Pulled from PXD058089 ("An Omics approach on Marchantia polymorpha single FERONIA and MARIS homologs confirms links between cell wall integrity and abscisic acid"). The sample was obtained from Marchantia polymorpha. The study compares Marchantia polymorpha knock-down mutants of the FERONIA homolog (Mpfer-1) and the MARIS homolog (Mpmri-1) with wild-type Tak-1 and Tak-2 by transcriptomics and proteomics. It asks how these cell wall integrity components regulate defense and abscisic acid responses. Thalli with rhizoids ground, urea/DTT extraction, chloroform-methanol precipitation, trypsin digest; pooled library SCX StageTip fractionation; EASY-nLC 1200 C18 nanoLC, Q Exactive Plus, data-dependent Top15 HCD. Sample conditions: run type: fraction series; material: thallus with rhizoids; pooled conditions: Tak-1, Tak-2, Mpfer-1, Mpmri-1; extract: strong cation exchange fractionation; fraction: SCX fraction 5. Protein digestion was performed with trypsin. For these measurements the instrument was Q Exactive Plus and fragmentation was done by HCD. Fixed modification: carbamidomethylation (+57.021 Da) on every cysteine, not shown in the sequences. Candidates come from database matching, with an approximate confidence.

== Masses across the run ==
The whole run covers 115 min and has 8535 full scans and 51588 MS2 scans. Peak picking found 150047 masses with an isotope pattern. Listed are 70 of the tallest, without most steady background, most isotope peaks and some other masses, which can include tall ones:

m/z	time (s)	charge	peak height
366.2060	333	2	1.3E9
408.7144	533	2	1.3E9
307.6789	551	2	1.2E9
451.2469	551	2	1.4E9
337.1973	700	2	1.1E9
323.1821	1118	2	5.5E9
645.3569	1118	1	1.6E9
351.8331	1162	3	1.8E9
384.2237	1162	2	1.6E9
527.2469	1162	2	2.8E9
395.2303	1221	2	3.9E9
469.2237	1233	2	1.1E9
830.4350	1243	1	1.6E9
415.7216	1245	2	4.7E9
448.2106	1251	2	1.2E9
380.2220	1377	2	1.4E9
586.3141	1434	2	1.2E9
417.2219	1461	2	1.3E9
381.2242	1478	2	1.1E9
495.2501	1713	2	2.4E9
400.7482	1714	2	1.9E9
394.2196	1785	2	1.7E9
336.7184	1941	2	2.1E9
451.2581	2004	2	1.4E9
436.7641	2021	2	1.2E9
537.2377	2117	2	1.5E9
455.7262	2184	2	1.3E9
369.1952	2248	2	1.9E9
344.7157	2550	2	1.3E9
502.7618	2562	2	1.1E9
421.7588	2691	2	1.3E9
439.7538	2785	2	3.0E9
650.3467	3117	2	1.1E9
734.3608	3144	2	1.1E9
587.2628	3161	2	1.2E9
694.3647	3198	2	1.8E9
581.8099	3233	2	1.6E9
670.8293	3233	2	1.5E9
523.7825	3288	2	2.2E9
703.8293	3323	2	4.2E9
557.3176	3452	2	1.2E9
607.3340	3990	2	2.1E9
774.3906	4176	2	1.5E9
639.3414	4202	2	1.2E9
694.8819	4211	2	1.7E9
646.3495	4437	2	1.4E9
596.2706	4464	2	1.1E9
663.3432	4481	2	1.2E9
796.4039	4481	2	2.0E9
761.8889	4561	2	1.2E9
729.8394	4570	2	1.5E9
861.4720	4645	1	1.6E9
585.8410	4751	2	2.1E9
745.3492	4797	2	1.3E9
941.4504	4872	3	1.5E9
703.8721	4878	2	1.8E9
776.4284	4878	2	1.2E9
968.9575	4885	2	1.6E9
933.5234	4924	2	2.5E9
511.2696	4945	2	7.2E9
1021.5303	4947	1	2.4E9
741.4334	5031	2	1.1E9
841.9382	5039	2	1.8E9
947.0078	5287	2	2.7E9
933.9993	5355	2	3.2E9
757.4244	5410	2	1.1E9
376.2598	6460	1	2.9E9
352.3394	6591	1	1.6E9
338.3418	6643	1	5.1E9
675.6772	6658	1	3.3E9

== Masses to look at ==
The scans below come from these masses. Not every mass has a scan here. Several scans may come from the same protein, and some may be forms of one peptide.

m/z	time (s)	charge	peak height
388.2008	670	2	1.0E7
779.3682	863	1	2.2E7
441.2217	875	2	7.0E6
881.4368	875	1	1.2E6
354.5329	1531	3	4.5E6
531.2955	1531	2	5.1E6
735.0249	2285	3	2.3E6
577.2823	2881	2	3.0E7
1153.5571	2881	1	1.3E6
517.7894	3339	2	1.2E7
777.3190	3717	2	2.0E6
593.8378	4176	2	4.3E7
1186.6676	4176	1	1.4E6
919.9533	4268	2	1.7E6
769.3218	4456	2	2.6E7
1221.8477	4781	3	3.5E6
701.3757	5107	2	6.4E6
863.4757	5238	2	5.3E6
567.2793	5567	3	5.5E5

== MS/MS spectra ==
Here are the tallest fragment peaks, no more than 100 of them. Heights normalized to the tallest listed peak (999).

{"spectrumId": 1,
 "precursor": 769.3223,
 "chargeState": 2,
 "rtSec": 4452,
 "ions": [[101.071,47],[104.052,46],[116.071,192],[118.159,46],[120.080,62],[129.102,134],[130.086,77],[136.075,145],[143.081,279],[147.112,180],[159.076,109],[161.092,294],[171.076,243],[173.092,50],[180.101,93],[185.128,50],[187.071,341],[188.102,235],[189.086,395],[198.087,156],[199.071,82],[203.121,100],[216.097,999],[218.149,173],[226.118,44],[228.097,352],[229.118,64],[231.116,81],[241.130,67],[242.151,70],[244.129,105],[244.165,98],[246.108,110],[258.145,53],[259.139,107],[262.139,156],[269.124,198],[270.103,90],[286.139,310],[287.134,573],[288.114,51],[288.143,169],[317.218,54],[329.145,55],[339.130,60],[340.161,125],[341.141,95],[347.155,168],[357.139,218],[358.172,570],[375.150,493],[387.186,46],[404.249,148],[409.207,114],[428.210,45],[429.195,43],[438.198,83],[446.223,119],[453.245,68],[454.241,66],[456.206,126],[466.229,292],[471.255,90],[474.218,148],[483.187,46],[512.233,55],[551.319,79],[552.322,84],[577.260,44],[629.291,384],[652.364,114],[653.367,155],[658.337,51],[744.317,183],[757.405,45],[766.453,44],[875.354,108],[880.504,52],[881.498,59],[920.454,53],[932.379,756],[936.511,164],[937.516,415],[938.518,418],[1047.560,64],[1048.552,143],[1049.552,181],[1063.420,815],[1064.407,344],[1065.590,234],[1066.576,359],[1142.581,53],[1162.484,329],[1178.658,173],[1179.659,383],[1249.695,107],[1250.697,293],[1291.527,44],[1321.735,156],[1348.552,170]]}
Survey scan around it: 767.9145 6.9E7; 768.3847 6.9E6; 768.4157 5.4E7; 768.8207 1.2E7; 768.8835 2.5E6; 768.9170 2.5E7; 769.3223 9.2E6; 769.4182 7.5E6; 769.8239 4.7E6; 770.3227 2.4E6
Putative IDs:
- STGEVMGMDYGFDK at M+1 | very strong
Protein: Carbamoyl phosphate synthase arginine-specific large chain, chloroplastic (AXG93_1587s1090, A0A176WNZ6)
Identified fragments: immonium M (104.052); immonium F (120.080); y1-H2O (129.102); y1-NH3 (130.086); immonium Y (136.075); y1 (147.112); a2 (161.092); b2-H2O (171.076); b2 (189.086); b3-H2O (228.097); y2-H2O (244.129); b3 (246.108); y2 (262.139); internal-GEV (286.139); a4 (347.155); b4-H2O (357.139); b4 (375.150); internal-TGEV (387.186); y3 (409.207); a5 (446.223); b5-H2O (456.206); y4 (466.229); b5 (474.218); internal-DYGF (483.187); y5 (629.291); y6 (744.317); y7 (875.354); y8 (932.379); y9 (1063.420); y10 (1162.484); y11 (1291.527); y12 (1348.552)

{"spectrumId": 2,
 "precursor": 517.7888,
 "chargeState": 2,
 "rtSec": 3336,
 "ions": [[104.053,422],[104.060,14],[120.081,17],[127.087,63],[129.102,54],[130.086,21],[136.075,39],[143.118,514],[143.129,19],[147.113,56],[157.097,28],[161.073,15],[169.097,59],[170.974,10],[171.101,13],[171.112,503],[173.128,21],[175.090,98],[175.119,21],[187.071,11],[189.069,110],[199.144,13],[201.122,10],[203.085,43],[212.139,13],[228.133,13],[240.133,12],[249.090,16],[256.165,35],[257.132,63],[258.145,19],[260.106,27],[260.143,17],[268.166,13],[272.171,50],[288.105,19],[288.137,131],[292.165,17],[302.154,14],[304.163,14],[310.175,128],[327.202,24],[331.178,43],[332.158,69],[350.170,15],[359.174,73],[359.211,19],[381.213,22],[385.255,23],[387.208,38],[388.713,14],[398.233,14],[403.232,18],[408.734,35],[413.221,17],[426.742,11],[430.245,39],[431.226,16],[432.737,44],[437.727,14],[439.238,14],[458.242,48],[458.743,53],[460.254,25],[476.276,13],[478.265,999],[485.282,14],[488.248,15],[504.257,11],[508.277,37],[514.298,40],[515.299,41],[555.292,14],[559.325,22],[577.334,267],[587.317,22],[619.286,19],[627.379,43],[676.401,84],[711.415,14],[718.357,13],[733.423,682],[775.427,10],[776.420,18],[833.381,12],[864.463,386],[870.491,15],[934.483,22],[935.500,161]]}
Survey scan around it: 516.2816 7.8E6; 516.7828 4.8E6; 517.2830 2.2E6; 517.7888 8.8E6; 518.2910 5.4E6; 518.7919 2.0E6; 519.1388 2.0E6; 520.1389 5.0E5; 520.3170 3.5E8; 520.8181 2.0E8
Putative IDs:
- VAMGVVPAYK | very strong
Protein: Carbamoyl phosphate synthase arginine-specific large chain, chloroplastic (AXG93_1587s1090, A0A176WNZ6)
Identified fragments: immonium M (104.053); y1-H2O (129.102); y1-NH3 (130.086); immonium Y (136.075); a2 (143.118); y1 (147.113); internal-MG-CO (161.073); internal-PA (169.097); b2 (171.112); internal-AM-CO (175.090); internal-MG (189.069); internal-VV (199.144); internal-AM (203.085); internal-GVV (256.165); internal-AMG (260.106); internal-VPA (268.166); internal-MGV (288.137); y2-H2O (292.165); b3 (302.154); y2 (310.175); a4 (331.178); internal-PAY (332.158); b4 (359.174); y3 (381.213); internal-MGVV (387.208); a5 (430.245); internal-VPAY (431.226); y8^2 (432.737); b5 (458.242); y4-H2O (460.254); y4 (478.265); y5 (577.334); y6 (676.401); y7 (733.423); y8 (864.463); y9 (935.500)
Looks chimeric with: VGTM(+15.99)IEIPR [z=2] - b2 (157.097); y1 (175.119); b3 (258.145); y2 (272.171); y3 (385.255); y4 (514.298); y5 (627.379)

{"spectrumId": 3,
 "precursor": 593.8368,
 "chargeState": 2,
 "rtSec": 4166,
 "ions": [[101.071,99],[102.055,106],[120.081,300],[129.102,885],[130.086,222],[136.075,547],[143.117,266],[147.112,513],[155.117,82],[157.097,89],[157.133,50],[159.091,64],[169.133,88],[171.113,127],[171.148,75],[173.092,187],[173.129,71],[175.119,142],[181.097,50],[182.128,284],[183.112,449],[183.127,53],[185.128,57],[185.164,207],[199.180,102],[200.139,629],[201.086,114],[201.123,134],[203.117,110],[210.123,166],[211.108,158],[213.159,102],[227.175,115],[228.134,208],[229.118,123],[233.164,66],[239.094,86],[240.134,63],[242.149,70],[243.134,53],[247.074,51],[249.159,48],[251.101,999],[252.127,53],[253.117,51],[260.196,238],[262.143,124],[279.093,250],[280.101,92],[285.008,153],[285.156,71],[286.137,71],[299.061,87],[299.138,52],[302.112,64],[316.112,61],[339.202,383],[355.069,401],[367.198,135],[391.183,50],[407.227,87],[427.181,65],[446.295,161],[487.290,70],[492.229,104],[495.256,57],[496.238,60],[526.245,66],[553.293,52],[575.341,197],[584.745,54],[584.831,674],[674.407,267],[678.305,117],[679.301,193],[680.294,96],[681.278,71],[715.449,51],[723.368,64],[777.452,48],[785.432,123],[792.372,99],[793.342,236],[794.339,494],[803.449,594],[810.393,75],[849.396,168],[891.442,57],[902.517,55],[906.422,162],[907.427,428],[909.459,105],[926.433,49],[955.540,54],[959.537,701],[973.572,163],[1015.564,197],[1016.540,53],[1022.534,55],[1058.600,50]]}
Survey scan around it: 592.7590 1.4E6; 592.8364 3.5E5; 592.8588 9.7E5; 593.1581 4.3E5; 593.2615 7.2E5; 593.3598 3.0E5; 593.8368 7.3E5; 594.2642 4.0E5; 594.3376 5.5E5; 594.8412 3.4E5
Putative IDs:
- QVGVEVESVLK | very strong
Protein: Carbamoyl phosphate synthase arginine-specific large chain, chloroplastic (AXG93_1587s1090, A0A176WNZ6)
Identified fragments: a1 (101.071); immonium E (102.055); y1-H2O (129.102); y1-NH3 (130.086); y1 (147.112); a2 (200.139); b2-H2O (210.123); b2-NH3 (211.108); b2 (228.134); y2 (260.196); b3 (285.156); internal-GVE (286.137); b4-NH3 (367.198); y4 (446.295); b5-H2O (495.256); b5-NH3 (496.238); y5 (575.341); prec-H2O^2 (584.831); y6 (674.407); b7-H2O (723.368); y7-H2O (785.432); y7 (803.449); b8-H2O (810.393); y8 (902.517); b9-H2O (909.459); y9 (959.537); y10 (1058.600)

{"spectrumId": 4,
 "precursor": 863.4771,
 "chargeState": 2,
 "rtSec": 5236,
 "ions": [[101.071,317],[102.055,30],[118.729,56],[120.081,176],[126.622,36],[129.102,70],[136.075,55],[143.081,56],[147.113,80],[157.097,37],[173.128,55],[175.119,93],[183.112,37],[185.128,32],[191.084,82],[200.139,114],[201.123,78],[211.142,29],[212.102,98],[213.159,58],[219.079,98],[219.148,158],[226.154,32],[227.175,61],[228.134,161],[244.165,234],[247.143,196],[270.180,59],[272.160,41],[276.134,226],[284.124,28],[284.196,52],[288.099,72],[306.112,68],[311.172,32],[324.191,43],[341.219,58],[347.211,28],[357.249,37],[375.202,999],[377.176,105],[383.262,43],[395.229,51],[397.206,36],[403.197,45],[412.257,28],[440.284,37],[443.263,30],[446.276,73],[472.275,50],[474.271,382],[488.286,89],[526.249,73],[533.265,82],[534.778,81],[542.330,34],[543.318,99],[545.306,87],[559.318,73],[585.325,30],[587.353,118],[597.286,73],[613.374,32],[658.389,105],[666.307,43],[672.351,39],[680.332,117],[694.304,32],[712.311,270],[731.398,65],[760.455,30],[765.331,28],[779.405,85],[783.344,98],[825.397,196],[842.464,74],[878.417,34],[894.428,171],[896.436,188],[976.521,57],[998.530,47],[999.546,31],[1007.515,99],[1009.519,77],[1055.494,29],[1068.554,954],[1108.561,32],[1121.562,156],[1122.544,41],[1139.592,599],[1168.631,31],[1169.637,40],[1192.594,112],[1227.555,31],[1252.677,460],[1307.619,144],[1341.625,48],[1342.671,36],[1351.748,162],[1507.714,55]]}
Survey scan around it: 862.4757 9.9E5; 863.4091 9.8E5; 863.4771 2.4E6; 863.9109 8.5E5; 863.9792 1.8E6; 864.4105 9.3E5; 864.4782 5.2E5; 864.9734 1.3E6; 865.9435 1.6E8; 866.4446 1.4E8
Putative IDs:
- VFQVIAPEGLEADIPK | very strong
Protein: UVR domain-containing protein (Mp_3g00210, A0AAF6AVT6)
Identified fragments: immonium Q (101.071); immonium E (102.055); immonium F (120.081); y1-H2O (129.102); y1 (147.113); internal-IA (185.128); internal-QV-CO (200.139); internal-IP (211.142); internal-VI (213.159); a2 (219.148); y2-H2O (226.154); internal-QV (228.134); y2 (244.165); b2 (247.143); internal-FQ (276.134); internal-PEG (284.124); internal-VIA (284.196); internal-QVI (341.219); a3 (347.211); y3 (357.249); b3 (375.202); internal-PEGL (397.206); internal-QVIA (412.257); a4 (446.276); y4 (472.275); b4 (474.271); internal-FQVI (488.286); internal-PEGLE (526.249); y10^2 (534.778); y5 (543.318); b5 (587.353); internal-PEGLEA (597.286); b6 (658.389); y6 (672.351); y14-H2O^2 (731.398); y8 (842.464); y10 (1068.554); y11 (1139.592); y12 (1252.677); y13 (1351.748)

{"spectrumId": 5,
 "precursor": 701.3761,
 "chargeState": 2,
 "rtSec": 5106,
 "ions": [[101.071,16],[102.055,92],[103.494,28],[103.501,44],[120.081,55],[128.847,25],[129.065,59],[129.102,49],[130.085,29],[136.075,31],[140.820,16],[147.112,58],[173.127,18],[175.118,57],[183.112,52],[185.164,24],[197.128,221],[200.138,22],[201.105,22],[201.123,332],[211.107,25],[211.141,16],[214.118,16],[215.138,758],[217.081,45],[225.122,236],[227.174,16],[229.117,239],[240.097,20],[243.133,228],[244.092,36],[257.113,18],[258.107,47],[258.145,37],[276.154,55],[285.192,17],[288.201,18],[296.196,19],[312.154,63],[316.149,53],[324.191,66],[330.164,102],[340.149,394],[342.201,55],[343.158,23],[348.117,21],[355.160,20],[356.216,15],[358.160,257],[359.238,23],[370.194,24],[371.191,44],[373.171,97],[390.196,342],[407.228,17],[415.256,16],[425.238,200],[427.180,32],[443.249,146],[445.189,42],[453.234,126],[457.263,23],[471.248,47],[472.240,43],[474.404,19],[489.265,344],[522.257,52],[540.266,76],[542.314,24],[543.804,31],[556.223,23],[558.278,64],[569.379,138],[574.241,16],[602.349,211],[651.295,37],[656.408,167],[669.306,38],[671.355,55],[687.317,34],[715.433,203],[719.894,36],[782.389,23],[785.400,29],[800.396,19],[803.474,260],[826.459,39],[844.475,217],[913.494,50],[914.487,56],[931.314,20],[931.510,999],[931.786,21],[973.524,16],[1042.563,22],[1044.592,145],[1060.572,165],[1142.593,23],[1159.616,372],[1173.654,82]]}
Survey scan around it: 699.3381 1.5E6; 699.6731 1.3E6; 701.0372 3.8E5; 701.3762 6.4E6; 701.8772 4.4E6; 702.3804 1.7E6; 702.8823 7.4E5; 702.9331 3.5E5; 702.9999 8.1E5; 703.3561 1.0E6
Putative IDs:
- EIDISELIVNEK | very strong
Protein: UVR domain-containing protein (Mp_3g00210, A0AAF6AVT6)
Identified fragments: a1 (102.055); y1-H2O (129.102); y1-NH3 (130.085); y1 (147.112); internal-IS-CO (173.127); internal-IS-H2O (183.112); internal-IS (201.123); internal-VN (214.118); a2 (215.138); internal-SE (217.081); b2-H2O (225.122); internal-LI (227.174); internal-ID (229.117); b2 (243.133); internal-NE (244.092); y2-H2O (258.145); y2 (276.154); internal-DIS (316.149); a3 (330.164); b3-H2O (340.149); internal-IDI (342.201); internal-VNE (343.158); internal-ELI (356.216); b3 (358.160); y3-NH3 (373.171); y3 (390.196); a4 (443.249); internal-DISE (445.189); b4-H2O (453.234); b4 (471.248); y4-NH3 (472.240); y4 (489.265); b5-H2O (540.266); b5 (558.278); y5 (602.349); b6-H2O (669.306); b6 (687.317); y6 (715.433); b7-H2O (782.389); b7 (800.396); y7-H2O (826.459); y7 (844.475); y8-NH3 (914.487); y8 (931.510); y9 (1044.592); y10-NH3 (1142.593); y10 (1159.616)

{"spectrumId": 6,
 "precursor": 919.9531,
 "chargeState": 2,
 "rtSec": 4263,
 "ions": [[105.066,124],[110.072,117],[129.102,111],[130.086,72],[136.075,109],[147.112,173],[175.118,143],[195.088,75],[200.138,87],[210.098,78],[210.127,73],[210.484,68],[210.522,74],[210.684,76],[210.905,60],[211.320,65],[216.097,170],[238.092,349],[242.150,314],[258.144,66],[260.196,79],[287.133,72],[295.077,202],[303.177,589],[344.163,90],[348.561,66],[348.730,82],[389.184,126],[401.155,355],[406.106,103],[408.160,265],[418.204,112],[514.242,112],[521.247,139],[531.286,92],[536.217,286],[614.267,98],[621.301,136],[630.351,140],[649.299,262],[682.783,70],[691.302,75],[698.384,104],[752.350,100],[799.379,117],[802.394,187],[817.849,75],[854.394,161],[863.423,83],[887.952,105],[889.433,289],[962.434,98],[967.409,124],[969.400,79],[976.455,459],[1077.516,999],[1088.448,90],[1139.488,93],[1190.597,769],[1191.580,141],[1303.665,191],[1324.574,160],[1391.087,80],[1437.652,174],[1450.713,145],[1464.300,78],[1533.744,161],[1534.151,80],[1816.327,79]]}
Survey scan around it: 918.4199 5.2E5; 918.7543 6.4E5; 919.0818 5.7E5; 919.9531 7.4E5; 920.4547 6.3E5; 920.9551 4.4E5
Putative IDs:
- IQM(+15.99)M(+15.99)IITSSGDVLDQR | very strong
Protein: Carbamoyl phosphate synthase arginine-specific large chain, chloroplastic (AXG93_1587s1090, A0A176WNZ6)
Identified fragments: y1 (175.118); b2 (242.150); internal-M(+15.99)M(+15.99) (295.077); y2 (303.177); b3 (389.184); internal-M(+15.99)M(+15.99)I (408.160); y3 (418.204); internal-M(+15.99)M(+15.99)II (521.247); y4 (531.286); b4 (536.217); y5 (630.351); b5 (649.299); b6-CH4SO (698.384); y14^2 (799.379); y7 (802.394); y15-H2O^2 (854.394); b7 (863.423); prec-CH4SO^2 (887.952); y8 (889.433); y9 (976.455); y10 (1077.516); y11 (1190.597); y12 (1303.665); y13 (1450.713); y14-CH4SO (1533.744)

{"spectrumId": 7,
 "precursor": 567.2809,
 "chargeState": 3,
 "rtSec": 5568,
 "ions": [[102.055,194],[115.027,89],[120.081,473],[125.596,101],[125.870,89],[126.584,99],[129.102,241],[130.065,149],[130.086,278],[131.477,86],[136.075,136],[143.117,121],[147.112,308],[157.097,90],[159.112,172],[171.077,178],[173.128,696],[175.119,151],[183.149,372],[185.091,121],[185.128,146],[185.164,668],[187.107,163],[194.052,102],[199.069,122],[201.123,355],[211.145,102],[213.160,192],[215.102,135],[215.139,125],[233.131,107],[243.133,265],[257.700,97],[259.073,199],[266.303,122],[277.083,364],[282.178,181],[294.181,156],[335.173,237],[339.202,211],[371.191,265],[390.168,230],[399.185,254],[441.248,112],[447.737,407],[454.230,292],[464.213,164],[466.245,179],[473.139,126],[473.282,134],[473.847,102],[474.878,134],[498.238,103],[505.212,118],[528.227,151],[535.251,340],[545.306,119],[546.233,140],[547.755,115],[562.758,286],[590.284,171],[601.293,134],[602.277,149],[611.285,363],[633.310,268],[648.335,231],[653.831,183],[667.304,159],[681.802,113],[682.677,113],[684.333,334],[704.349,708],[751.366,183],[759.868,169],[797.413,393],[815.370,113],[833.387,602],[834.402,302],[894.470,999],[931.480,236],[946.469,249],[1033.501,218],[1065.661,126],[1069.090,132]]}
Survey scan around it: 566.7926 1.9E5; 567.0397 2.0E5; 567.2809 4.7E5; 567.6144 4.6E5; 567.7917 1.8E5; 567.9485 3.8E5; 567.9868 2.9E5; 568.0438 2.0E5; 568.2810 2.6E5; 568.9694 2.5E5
Putative IDs:
- ESSLEM(+15.99)IPLQDFFK | very strong
Protein: Carbamoyl phosphate synthase arginine-specific large chain, chloroplastic (AXG93_1587s1090, A0A176WNZ6)
Identified fragments: a1 (102.055); immonium F (120.081); y1-H2O (129.102); y1-NH3 (130.086); y1 (147.112); b2-H2O (199.069); y2 (294.181); internal-PLQ (339.202); internal-LEM(+15.99) (390.168); b4-H2O (399.185); y3 (441.248); y7^2 (447.737); internal-PLQD (454.230); y11^3 (466.245); b5-H2O (528.227); b5 (546.233); internal-PLQDF (601.293); y10-H2O^2 (633.310); y5-NH3 (667.304); y5 (684.333); y6 (797.413); y7 (894.470)

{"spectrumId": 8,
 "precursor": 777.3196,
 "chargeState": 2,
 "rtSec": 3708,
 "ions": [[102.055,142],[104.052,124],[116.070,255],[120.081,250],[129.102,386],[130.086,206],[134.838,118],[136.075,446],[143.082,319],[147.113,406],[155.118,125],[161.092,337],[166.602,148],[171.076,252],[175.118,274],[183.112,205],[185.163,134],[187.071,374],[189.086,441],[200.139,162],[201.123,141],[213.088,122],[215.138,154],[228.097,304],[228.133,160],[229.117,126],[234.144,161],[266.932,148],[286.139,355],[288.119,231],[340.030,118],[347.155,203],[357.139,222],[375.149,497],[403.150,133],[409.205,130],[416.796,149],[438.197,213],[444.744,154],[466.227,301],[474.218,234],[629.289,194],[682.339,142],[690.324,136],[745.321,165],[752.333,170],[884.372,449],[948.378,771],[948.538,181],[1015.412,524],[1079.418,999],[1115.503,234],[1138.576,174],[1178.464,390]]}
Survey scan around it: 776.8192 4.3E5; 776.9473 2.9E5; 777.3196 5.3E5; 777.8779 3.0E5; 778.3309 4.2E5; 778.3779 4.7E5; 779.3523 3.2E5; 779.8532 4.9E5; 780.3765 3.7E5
Putative IDs:
- STGEVMGM(+15.99)DYGFDK at M+1 | very strong
Protein: Carbamoyl phosphate synthase arginine-specific large chain, chloroplastic (AXG93_1587s1090, A0A176WNZ6)
Identified fragments: immonium E (102.055); immonium M (104.052); immonium F (120.081); y1-H2O (129.102); y1-NH3 (130.086); immonium Y (136.075); y1 (147.113); a2 (161.092); b2-H2O (171.076); internal-GE (187.071); b2 (189.086); internal-EV-CO (201.123); b3-H2O (228.097); internal-EV (229.117); internal-GEV (286.139); internal-TGE (288.119); a4 (347.155); b4-H2O (357.139); b4 (375.149); y3 (409.205); y4 (466.227); b5 (474.218); y5 (629.289); y8-CH4SO (884.372); y8 (948.378); y9-CH4SO (1015.412); y9 (1079.418); y10 (1178.464)

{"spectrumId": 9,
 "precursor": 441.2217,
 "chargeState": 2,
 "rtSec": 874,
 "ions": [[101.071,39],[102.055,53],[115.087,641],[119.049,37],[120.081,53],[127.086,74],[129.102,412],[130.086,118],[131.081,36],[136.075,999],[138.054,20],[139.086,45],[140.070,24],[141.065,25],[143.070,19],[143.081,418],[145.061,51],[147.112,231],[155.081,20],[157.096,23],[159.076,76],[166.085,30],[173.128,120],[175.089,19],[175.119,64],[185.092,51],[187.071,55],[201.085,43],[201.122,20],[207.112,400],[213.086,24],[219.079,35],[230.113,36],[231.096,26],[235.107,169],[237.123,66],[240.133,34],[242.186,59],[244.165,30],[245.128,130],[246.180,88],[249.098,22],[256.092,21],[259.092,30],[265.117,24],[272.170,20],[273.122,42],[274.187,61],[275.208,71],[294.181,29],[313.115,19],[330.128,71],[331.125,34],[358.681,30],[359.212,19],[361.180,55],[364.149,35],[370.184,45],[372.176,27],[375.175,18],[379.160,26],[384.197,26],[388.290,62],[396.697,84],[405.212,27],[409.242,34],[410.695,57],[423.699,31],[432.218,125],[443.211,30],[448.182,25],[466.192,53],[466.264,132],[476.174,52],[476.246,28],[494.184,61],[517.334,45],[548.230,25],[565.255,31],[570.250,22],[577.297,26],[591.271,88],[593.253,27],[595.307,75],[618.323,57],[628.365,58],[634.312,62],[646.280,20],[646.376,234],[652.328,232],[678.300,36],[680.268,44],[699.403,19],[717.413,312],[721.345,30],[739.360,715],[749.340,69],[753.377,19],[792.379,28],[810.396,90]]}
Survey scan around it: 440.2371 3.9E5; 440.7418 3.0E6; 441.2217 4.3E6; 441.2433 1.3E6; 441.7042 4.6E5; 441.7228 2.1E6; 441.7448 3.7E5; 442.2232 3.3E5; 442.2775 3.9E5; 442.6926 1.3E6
Putative IDs:
- AASGEGYVK | very strong
Protein: Carbamoyl phosphate synthase arginine-specific large chain, chloroplastic (AXG93_1587s1090, A0A176WNZ6)
Identified fragments: immonium E (102.055); a2 (115.087); y1-H2O (129.102); y1-NH3 (130.086); internal-AS-CO (131.081); immonium Y (136.075); internal-AS-H2O (141.065); b2 (143.081); internal-SG (145.061); y1 (147.112); internal-AS (159.076); internal-GE (187.071); b3 (230.113); y2 (246.180); internal-SGEG (331.125); y7-H2O^2 (361.180); y7^2 (370.184); y8-H2O^2 (396.697); y3 (409.242); prec-H2O^2 (432.218); y4 (466.264); y5-H2O (577.297); y5 (595.307); y6-H2O (634.312); y6 (652.328); y7-H2O (721.345); y7 (739.360); y8-H2O (792.379); y8 (810.396)
Looks chimeric with: YAEELKK [z=2] - b2 (235.107); y2 (275.208); b3 (364.149); y3 (388.290); y4 (517.334); y5 (646.376); y6 (717.413)

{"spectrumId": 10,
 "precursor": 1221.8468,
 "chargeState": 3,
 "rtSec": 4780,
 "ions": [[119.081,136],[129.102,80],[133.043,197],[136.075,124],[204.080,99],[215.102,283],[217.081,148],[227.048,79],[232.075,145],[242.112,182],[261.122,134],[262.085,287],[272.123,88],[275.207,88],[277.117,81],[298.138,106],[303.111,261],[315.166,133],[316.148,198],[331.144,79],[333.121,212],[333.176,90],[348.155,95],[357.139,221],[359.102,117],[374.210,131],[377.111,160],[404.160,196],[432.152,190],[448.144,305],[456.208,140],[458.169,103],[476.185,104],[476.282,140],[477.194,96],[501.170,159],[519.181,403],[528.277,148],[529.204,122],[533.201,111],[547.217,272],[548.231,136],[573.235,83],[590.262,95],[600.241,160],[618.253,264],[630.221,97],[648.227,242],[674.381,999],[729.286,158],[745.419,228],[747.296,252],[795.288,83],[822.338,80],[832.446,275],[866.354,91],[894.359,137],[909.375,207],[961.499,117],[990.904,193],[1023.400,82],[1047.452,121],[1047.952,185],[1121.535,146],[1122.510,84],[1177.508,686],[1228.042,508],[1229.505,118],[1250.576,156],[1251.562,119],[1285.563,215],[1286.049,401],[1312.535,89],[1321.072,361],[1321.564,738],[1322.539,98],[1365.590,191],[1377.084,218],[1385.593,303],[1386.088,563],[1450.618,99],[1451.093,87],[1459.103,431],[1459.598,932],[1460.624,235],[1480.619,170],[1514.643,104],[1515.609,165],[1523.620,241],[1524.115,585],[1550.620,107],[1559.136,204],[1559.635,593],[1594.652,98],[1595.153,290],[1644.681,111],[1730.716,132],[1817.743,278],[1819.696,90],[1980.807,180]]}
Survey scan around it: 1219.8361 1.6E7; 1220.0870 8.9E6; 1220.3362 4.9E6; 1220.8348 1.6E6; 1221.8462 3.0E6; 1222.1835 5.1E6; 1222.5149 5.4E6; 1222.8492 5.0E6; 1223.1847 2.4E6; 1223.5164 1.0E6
Putative IDs:
- VDTCAAEFEADTPYLYSSYDDECESAPTSNKK | very strong
Protein: Carbamoyl phosphate synthase arginine-specific large chain, chloroplastic (AXG93_1587s1090, A0A176WNZ6)
Identified fragments: y1-H2O (129.102); immonium C(cam) (133.043); immonium Y (136.075); internal-CA-CO (204.080); b2 (215.102); internal-DT (217.081); internal-CA (232.075); internal-PY (261.122); internal-TC (262.085); internal-AAE (272.123); y2 (275.207); internal-EF (277.117); b3-H2O (298.138); internal-CAA (303.111); b3 (316.148); internal-TCA (333.121); internal-AEF (348.155); internal-DTC-H2O (359.102); internal-DTC (377.111); internal-TCAA (404.160); internal-CAAE (432.152); b4-H2O (458.169); b4 (476.185); y4 (476.282); internal-AEFE (477.194); internal-PTSNK (528.277); b5-H2O (529.204); b5 (547.217); a6 (590.262); b6-H2O (600.241); b6 (618.253); y6 (674.381); b7-H2O (729.286); y7 (745.419); b7 (747.296); y14^2 (822.338); y8 (832.446); b8 (894.359); y16^2 (909.375); y9 (961.499); y17^2 (990.904); b9 (1023.400); y18^2 (1047.452); y18^2 M+1 (1047.952); y10 (1121.535); y20^2 (1177.508); y21^2 (1228.042); y11 (1250.576); y22^2 (1285.563); y23-NH3^2 (1312.535); y23^2 (1321.072); y23^2 M+1 (1321.564); y12 (1365.590); y24-NH3^2 (1377.084); y24^2 (1385.593); y24^2 M+1 (1386.088); y25-NH3^2 (1450.618); y25^2 (1459.103); y25^2 M+1 (1459.598); y13 (1480.619); y26-H2O^2 (1514.643); y26^2 (1523.620); y26^2 M+1 (1524.115); y27-NH3^2 (1550.620); y27^2 (1559.136); y27^2 M+1 (1559.635); y28^2 (1594.652); y28^2 M+1 (1595.153); y15 (1730.716); y16 (1817.743); y17 (1980.807)

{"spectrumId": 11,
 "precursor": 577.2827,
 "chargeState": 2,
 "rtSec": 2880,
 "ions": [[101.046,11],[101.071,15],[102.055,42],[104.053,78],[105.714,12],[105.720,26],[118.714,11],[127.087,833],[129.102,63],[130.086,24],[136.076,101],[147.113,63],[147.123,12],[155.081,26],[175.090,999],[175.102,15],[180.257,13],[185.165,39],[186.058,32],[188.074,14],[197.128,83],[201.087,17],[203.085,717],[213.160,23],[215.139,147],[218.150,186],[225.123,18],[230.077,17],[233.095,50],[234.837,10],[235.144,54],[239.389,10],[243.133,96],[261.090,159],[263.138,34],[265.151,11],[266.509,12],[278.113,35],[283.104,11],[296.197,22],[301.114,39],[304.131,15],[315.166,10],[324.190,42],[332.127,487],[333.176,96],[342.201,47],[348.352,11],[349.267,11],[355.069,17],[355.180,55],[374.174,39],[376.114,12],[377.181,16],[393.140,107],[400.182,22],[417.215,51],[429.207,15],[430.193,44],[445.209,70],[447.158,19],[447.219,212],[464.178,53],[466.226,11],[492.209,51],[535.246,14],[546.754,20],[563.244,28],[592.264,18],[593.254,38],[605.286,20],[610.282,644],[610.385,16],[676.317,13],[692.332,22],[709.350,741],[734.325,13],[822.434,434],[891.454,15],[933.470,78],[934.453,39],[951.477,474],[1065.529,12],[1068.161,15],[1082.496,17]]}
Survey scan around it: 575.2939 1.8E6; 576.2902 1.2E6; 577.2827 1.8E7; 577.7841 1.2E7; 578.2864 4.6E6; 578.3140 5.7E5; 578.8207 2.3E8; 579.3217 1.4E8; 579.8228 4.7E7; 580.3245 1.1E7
Putative IDs:
- AMEIVYNDAK | very strong
Protein: Carbamoyl phosphate synthase arginine-specific large chain, chloroplastic (AXG93_1587s1090, A0A176WNZ6)
Identified fragments: immonium E (102.055); immonium M (104.053); y1-H2O (129.102); y1-NH3 (130.086); immonium Y (136.076); y1 (147.113); a2 (175.090); internal-IV-CO (185.165); b2 (203.085); internal-IV (213.160); internal-EI-CO (215.139); y2 (218.150); internal-EI-H2O (225.123); internal-ND (230.077); internal-ME-CO (233.095); internal-VY-CO (235.144); internal-EI (243.133); internal-ME (261.090); internal-VY (263.138); internal-YN (278.113); internal-NDA (301.114); a3 (304.131); y3-H2O (315.166); internal-EIV-H2O (324.190); b3 (332.127); y3 (333.176); internal-EIV (342.201); y6^2 (355.180); internal-MEI (374.174); internal-VYN (377.181); internal-YND (393.140); a4 (417.215); y4-H2O (429.207); y4-NH3 (430.193); b4 (445.209); y4 (447.219); internal-YNDA (464.178); internal-VYND (492.209); y5-NH3 (593.254); y5 (610.282); y6 (709.350); y7 (822.434); y8-H2O (933.470); y8-NH3 (934.453); y8 (951.477)

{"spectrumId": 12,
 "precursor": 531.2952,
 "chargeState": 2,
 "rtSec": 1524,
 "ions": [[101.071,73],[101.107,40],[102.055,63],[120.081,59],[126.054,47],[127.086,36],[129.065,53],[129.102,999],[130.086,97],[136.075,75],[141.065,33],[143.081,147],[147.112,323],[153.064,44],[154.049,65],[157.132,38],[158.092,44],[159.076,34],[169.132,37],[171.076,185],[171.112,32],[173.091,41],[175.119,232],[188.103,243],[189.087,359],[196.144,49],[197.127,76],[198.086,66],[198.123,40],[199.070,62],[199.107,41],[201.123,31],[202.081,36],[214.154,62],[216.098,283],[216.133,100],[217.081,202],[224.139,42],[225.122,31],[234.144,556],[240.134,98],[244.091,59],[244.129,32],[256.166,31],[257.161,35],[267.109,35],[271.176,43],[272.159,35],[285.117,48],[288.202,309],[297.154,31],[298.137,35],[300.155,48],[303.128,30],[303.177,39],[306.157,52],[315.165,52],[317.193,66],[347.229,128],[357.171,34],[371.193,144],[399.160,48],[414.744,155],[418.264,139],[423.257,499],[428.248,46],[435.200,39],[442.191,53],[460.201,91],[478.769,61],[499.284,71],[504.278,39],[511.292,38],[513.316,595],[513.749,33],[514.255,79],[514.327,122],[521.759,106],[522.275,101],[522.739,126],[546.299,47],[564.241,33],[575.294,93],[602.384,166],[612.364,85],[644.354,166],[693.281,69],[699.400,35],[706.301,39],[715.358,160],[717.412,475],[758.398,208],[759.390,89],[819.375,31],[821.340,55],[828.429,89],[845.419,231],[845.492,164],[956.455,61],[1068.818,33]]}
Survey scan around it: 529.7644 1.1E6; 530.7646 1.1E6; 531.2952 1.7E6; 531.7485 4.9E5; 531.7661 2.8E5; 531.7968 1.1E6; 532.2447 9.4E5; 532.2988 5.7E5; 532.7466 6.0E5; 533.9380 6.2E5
Putative IDs:
- SEKDALAISK | very strong
Protein: Carbamoyl phosphate synthase arginine-specific large chain, chloroplastic (AXG93_1587s1090, A0A176WNZ6)
Identified fragments: immonium K (101.107); immonium E (102.055); y1-H2O (129.102); y1-NH3 (130.086); y1 (147.112); a2 (189.087); b2-H2O (199.070); y2-H2O (216.133); b2 (217.081); y2 (234.144); internal-ALA (256.166); internal-AIS (272.159); internal-DAL (300.155); internal-KDA (315.165); y3 (347.229); internal-DALA (371.193); y8-NH3^2 (414.744); y4 (418.264); y8^2 (423.257); internal-KDAL (428.248); b4-H2O (442.191); b4 (460.201); y9-H2O^2 (478.769); y5-NH3 (514.327); y6 (602.384); y7-H2O (699.400); b7 (715.358); y7 (717.412)
Looks chimeric with: QLQEEEMR [z=2] - y1 (175.119); y2 (306.157); y3 (435.200); y4 (564.241); y5 (693.281); y6 (821.340)

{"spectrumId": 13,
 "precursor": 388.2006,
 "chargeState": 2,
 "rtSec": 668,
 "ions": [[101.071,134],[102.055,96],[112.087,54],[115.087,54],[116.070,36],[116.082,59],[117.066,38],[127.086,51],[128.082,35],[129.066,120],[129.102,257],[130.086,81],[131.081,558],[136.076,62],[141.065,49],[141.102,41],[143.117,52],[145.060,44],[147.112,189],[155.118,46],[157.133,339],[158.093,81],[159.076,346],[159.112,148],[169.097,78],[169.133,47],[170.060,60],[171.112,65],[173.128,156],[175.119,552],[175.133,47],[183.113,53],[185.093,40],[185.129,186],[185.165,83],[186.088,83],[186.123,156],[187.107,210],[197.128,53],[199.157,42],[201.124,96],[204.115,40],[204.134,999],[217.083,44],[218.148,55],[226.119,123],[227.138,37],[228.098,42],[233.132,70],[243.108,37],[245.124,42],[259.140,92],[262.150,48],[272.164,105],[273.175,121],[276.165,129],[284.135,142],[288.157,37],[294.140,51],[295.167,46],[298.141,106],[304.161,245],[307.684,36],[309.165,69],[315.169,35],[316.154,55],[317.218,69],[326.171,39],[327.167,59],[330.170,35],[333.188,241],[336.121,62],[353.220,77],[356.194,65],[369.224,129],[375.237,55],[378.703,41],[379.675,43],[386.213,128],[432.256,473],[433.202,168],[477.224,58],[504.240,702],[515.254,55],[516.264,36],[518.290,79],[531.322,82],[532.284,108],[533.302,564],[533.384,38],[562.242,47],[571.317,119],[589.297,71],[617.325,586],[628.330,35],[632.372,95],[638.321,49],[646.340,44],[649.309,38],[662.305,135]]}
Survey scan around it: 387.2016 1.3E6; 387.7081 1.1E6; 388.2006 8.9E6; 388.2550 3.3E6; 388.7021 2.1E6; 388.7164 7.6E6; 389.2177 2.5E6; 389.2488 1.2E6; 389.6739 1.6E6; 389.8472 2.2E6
Putative IDs:
- SALAEER | moderate
Protein: UVR domain-containing protein (Mp_3g00210, A0AAF6AVT6), if the peptide is right
Identified fragments: immonium E (102.055); immonium R-NH3 (112.087); a2 (131.081); b2-H2O (141.065); y1-NH3 (158.093); b2 (159.076); y1 (175.119); b3 (272.164); y2 (304.161); y5^2 (309.165); y3 (433.202); y4 (504.240); y5 (617.325)
Looks chimeric with: GSVTVASR [z=2] - b2 (145.060); y2 (262.150); y3 (333.188); y4 (432.256); y5 (533.302); y6 (632.372)

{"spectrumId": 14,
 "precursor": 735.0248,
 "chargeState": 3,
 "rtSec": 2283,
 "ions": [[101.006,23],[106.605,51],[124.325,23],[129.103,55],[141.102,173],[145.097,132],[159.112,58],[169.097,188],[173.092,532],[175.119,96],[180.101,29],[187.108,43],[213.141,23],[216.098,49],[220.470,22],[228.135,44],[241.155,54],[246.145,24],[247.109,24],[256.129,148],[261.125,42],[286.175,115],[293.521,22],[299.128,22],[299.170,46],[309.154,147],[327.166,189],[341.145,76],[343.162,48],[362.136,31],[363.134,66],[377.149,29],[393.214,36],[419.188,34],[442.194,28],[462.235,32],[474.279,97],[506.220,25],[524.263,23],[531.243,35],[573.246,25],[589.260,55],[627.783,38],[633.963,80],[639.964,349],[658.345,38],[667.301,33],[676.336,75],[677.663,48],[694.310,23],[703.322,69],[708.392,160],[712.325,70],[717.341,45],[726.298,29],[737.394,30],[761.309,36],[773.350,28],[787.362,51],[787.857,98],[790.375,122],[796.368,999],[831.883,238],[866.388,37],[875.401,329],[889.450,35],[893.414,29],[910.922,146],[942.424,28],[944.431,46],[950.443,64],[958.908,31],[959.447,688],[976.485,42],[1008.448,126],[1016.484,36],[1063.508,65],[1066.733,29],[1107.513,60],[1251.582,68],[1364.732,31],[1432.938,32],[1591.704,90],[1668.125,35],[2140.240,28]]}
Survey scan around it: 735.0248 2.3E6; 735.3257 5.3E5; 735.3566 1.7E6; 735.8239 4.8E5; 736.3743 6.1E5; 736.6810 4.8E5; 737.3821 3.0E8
Putative IDs:
- TALPASAPAGDTSSSVNSDGNKR | very strong
Protein: PROP1-like PPR domain-containing protein (AXG93_242s1520, A0A176VMZ0)
Identified fragments: internal-PA-CO (141.102); a2 (145.097); internal-SV-CO (159.112); internal-PA (169.097); b2 (173.092); y1 (175.119); internal-SV (187.108); internal-PAS (256.129); b3 (286.175); internal-PASA (327.166); internal-PAGD (341.145); internal-PAGDT (442.194); y4 (474.279); y20^3 (639.964); y6 (676.336); y21^3 (677.663); y14-H2O^2 (703.322); y14^2 (712.325); y7-NH3 (773.350); y16-H2O^2 (787.362); y16-NH3^2 (787.857); y7 (790.375); y16^2 (796.368); y17^2 (831.883); y18-H2O^2 (866.388); y18^2 (875.401); y8 (889.450); y19^2 (910.922); y20-H2O^2 (950.443); y20^2 (959.447); y9 (976.485); y10 (1063.508); y12 (1251.582); y16 (1591.704)

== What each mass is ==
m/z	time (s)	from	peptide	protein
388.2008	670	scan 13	SALAEER (uncertain)	UVR domain-containing protein (A0AAF6AVT6), if the peptide is right
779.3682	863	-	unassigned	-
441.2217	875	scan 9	AASGEGYVK	Carbamoyl phosphate synthase arginine-specific large chain, chloroplastic (A0A176WNZ6)
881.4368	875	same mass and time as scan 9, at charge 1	AASGEGYVK	Carbamoyl phosphate synthase arginine-specific large chain, chloroplastic (A0A176WNZ6)
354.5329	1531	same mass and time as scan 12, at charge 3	SEKDALAISK	Carbamoyl phosphate synthase arginine-specific large chain, chloroplastic (A0A176WNZ6)
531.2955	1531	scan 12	SEKDALAISK	Carbamoyl phosphate synthase arginine-specific large chain, chloroplastic (A0A176WNZ6)
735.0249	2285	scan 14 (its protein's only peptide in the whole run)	TALPASAPAGDTSSSVNSDGNKR	PROP1-like PPR domain-containing protein (A0A176VMZ0) (rests on one peptide)
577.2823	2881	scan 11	AMEIVYNDAK	Carbamoyl phosphate synthase arginine-specific large chain, chloroplastic (A0A176WNZ6)
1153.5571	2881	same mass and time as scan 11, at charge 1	AMEIVYNDAK	Carbamoyl phosphate synthase arginine-specific large chain, chloroplastic (A0A176WNZ6)
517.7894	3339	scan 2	VAMGVVPAYK	Carbamoyl phosphate synthase arginine-specific large chain, chloroplastic (A0A176WNZ6)
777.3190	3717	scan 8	STGEVMGM(+15.99)DYGFDK at M+1	Carbamoyl phosphate synthase arginine-specific large chain, chloroplastic (A0A176WNZ6)
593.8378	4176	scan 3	QVGVEVESVLK	Carbamoyl phosphate synthase arginine-specific large chain, chloroplastic (A0A176WNZ6)
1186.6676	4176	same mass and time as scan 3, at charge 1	QVGVEVESVLK	Carbamoyl phosphate synthase arginine-specific large chain, chloroplastic (A0A176WNZ6)
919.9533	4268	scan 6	IQM(+15.99)M(+15.99)IITSSGDVLDQR	Carbamoyl phosphate synthase arginine-specific large chain, chloroplastic (A0A176WNZ6)
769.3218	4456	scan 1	STGEVMGMDYGFDK at M+1	Carbamoyl phosphate synthase arginine-specific large chain, chloroplastic (A0A176WNZ6)
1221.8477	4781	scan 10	VDTCAAEFEADTPYLYSSYDDECESAPTSNKK	Carbamoyl phosphate synthase arginine-specific large chain, chloroplastic (A0A176WNZ6)
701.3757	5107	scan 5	EIDISELIVNEK	UVR domain-containing protein (A0AAF6AVT6)
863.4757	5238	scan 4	VFQVIAPEGLEADIPK	UVR domain-containing protein (A0AAF6AVT6)
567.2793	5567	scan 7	ESSLEM(+15.99)IPLQDFFK	Carbamoyl phosphate synthase arginine-specific large chain, chloroplastic (A0A176WNZ6)

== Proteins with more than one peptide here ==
- Scans 1, 2, 3, 6, 7, 8, 9, 10, 11 and 12: 9 peptides of Carbamoyl phosphate synthase arginine-specific large chain, chloroplastic (AXG93_1587s1090, A0A176WNZ6). These scans cover residues 633-642, 644-675, 779-787, 824-833, 851-860, 1042-1055, 1112-1122, 1139-1154 and 1189-1202 of its 1210 residues.
- Scans 4 and 5: 2 peptides of UVR domain-containing protein (Mp_3g00210, A0AAF6AVT6). These scans cover residues 371-382 and 431-446 of its 779 residues. Scan 13 may belong here too.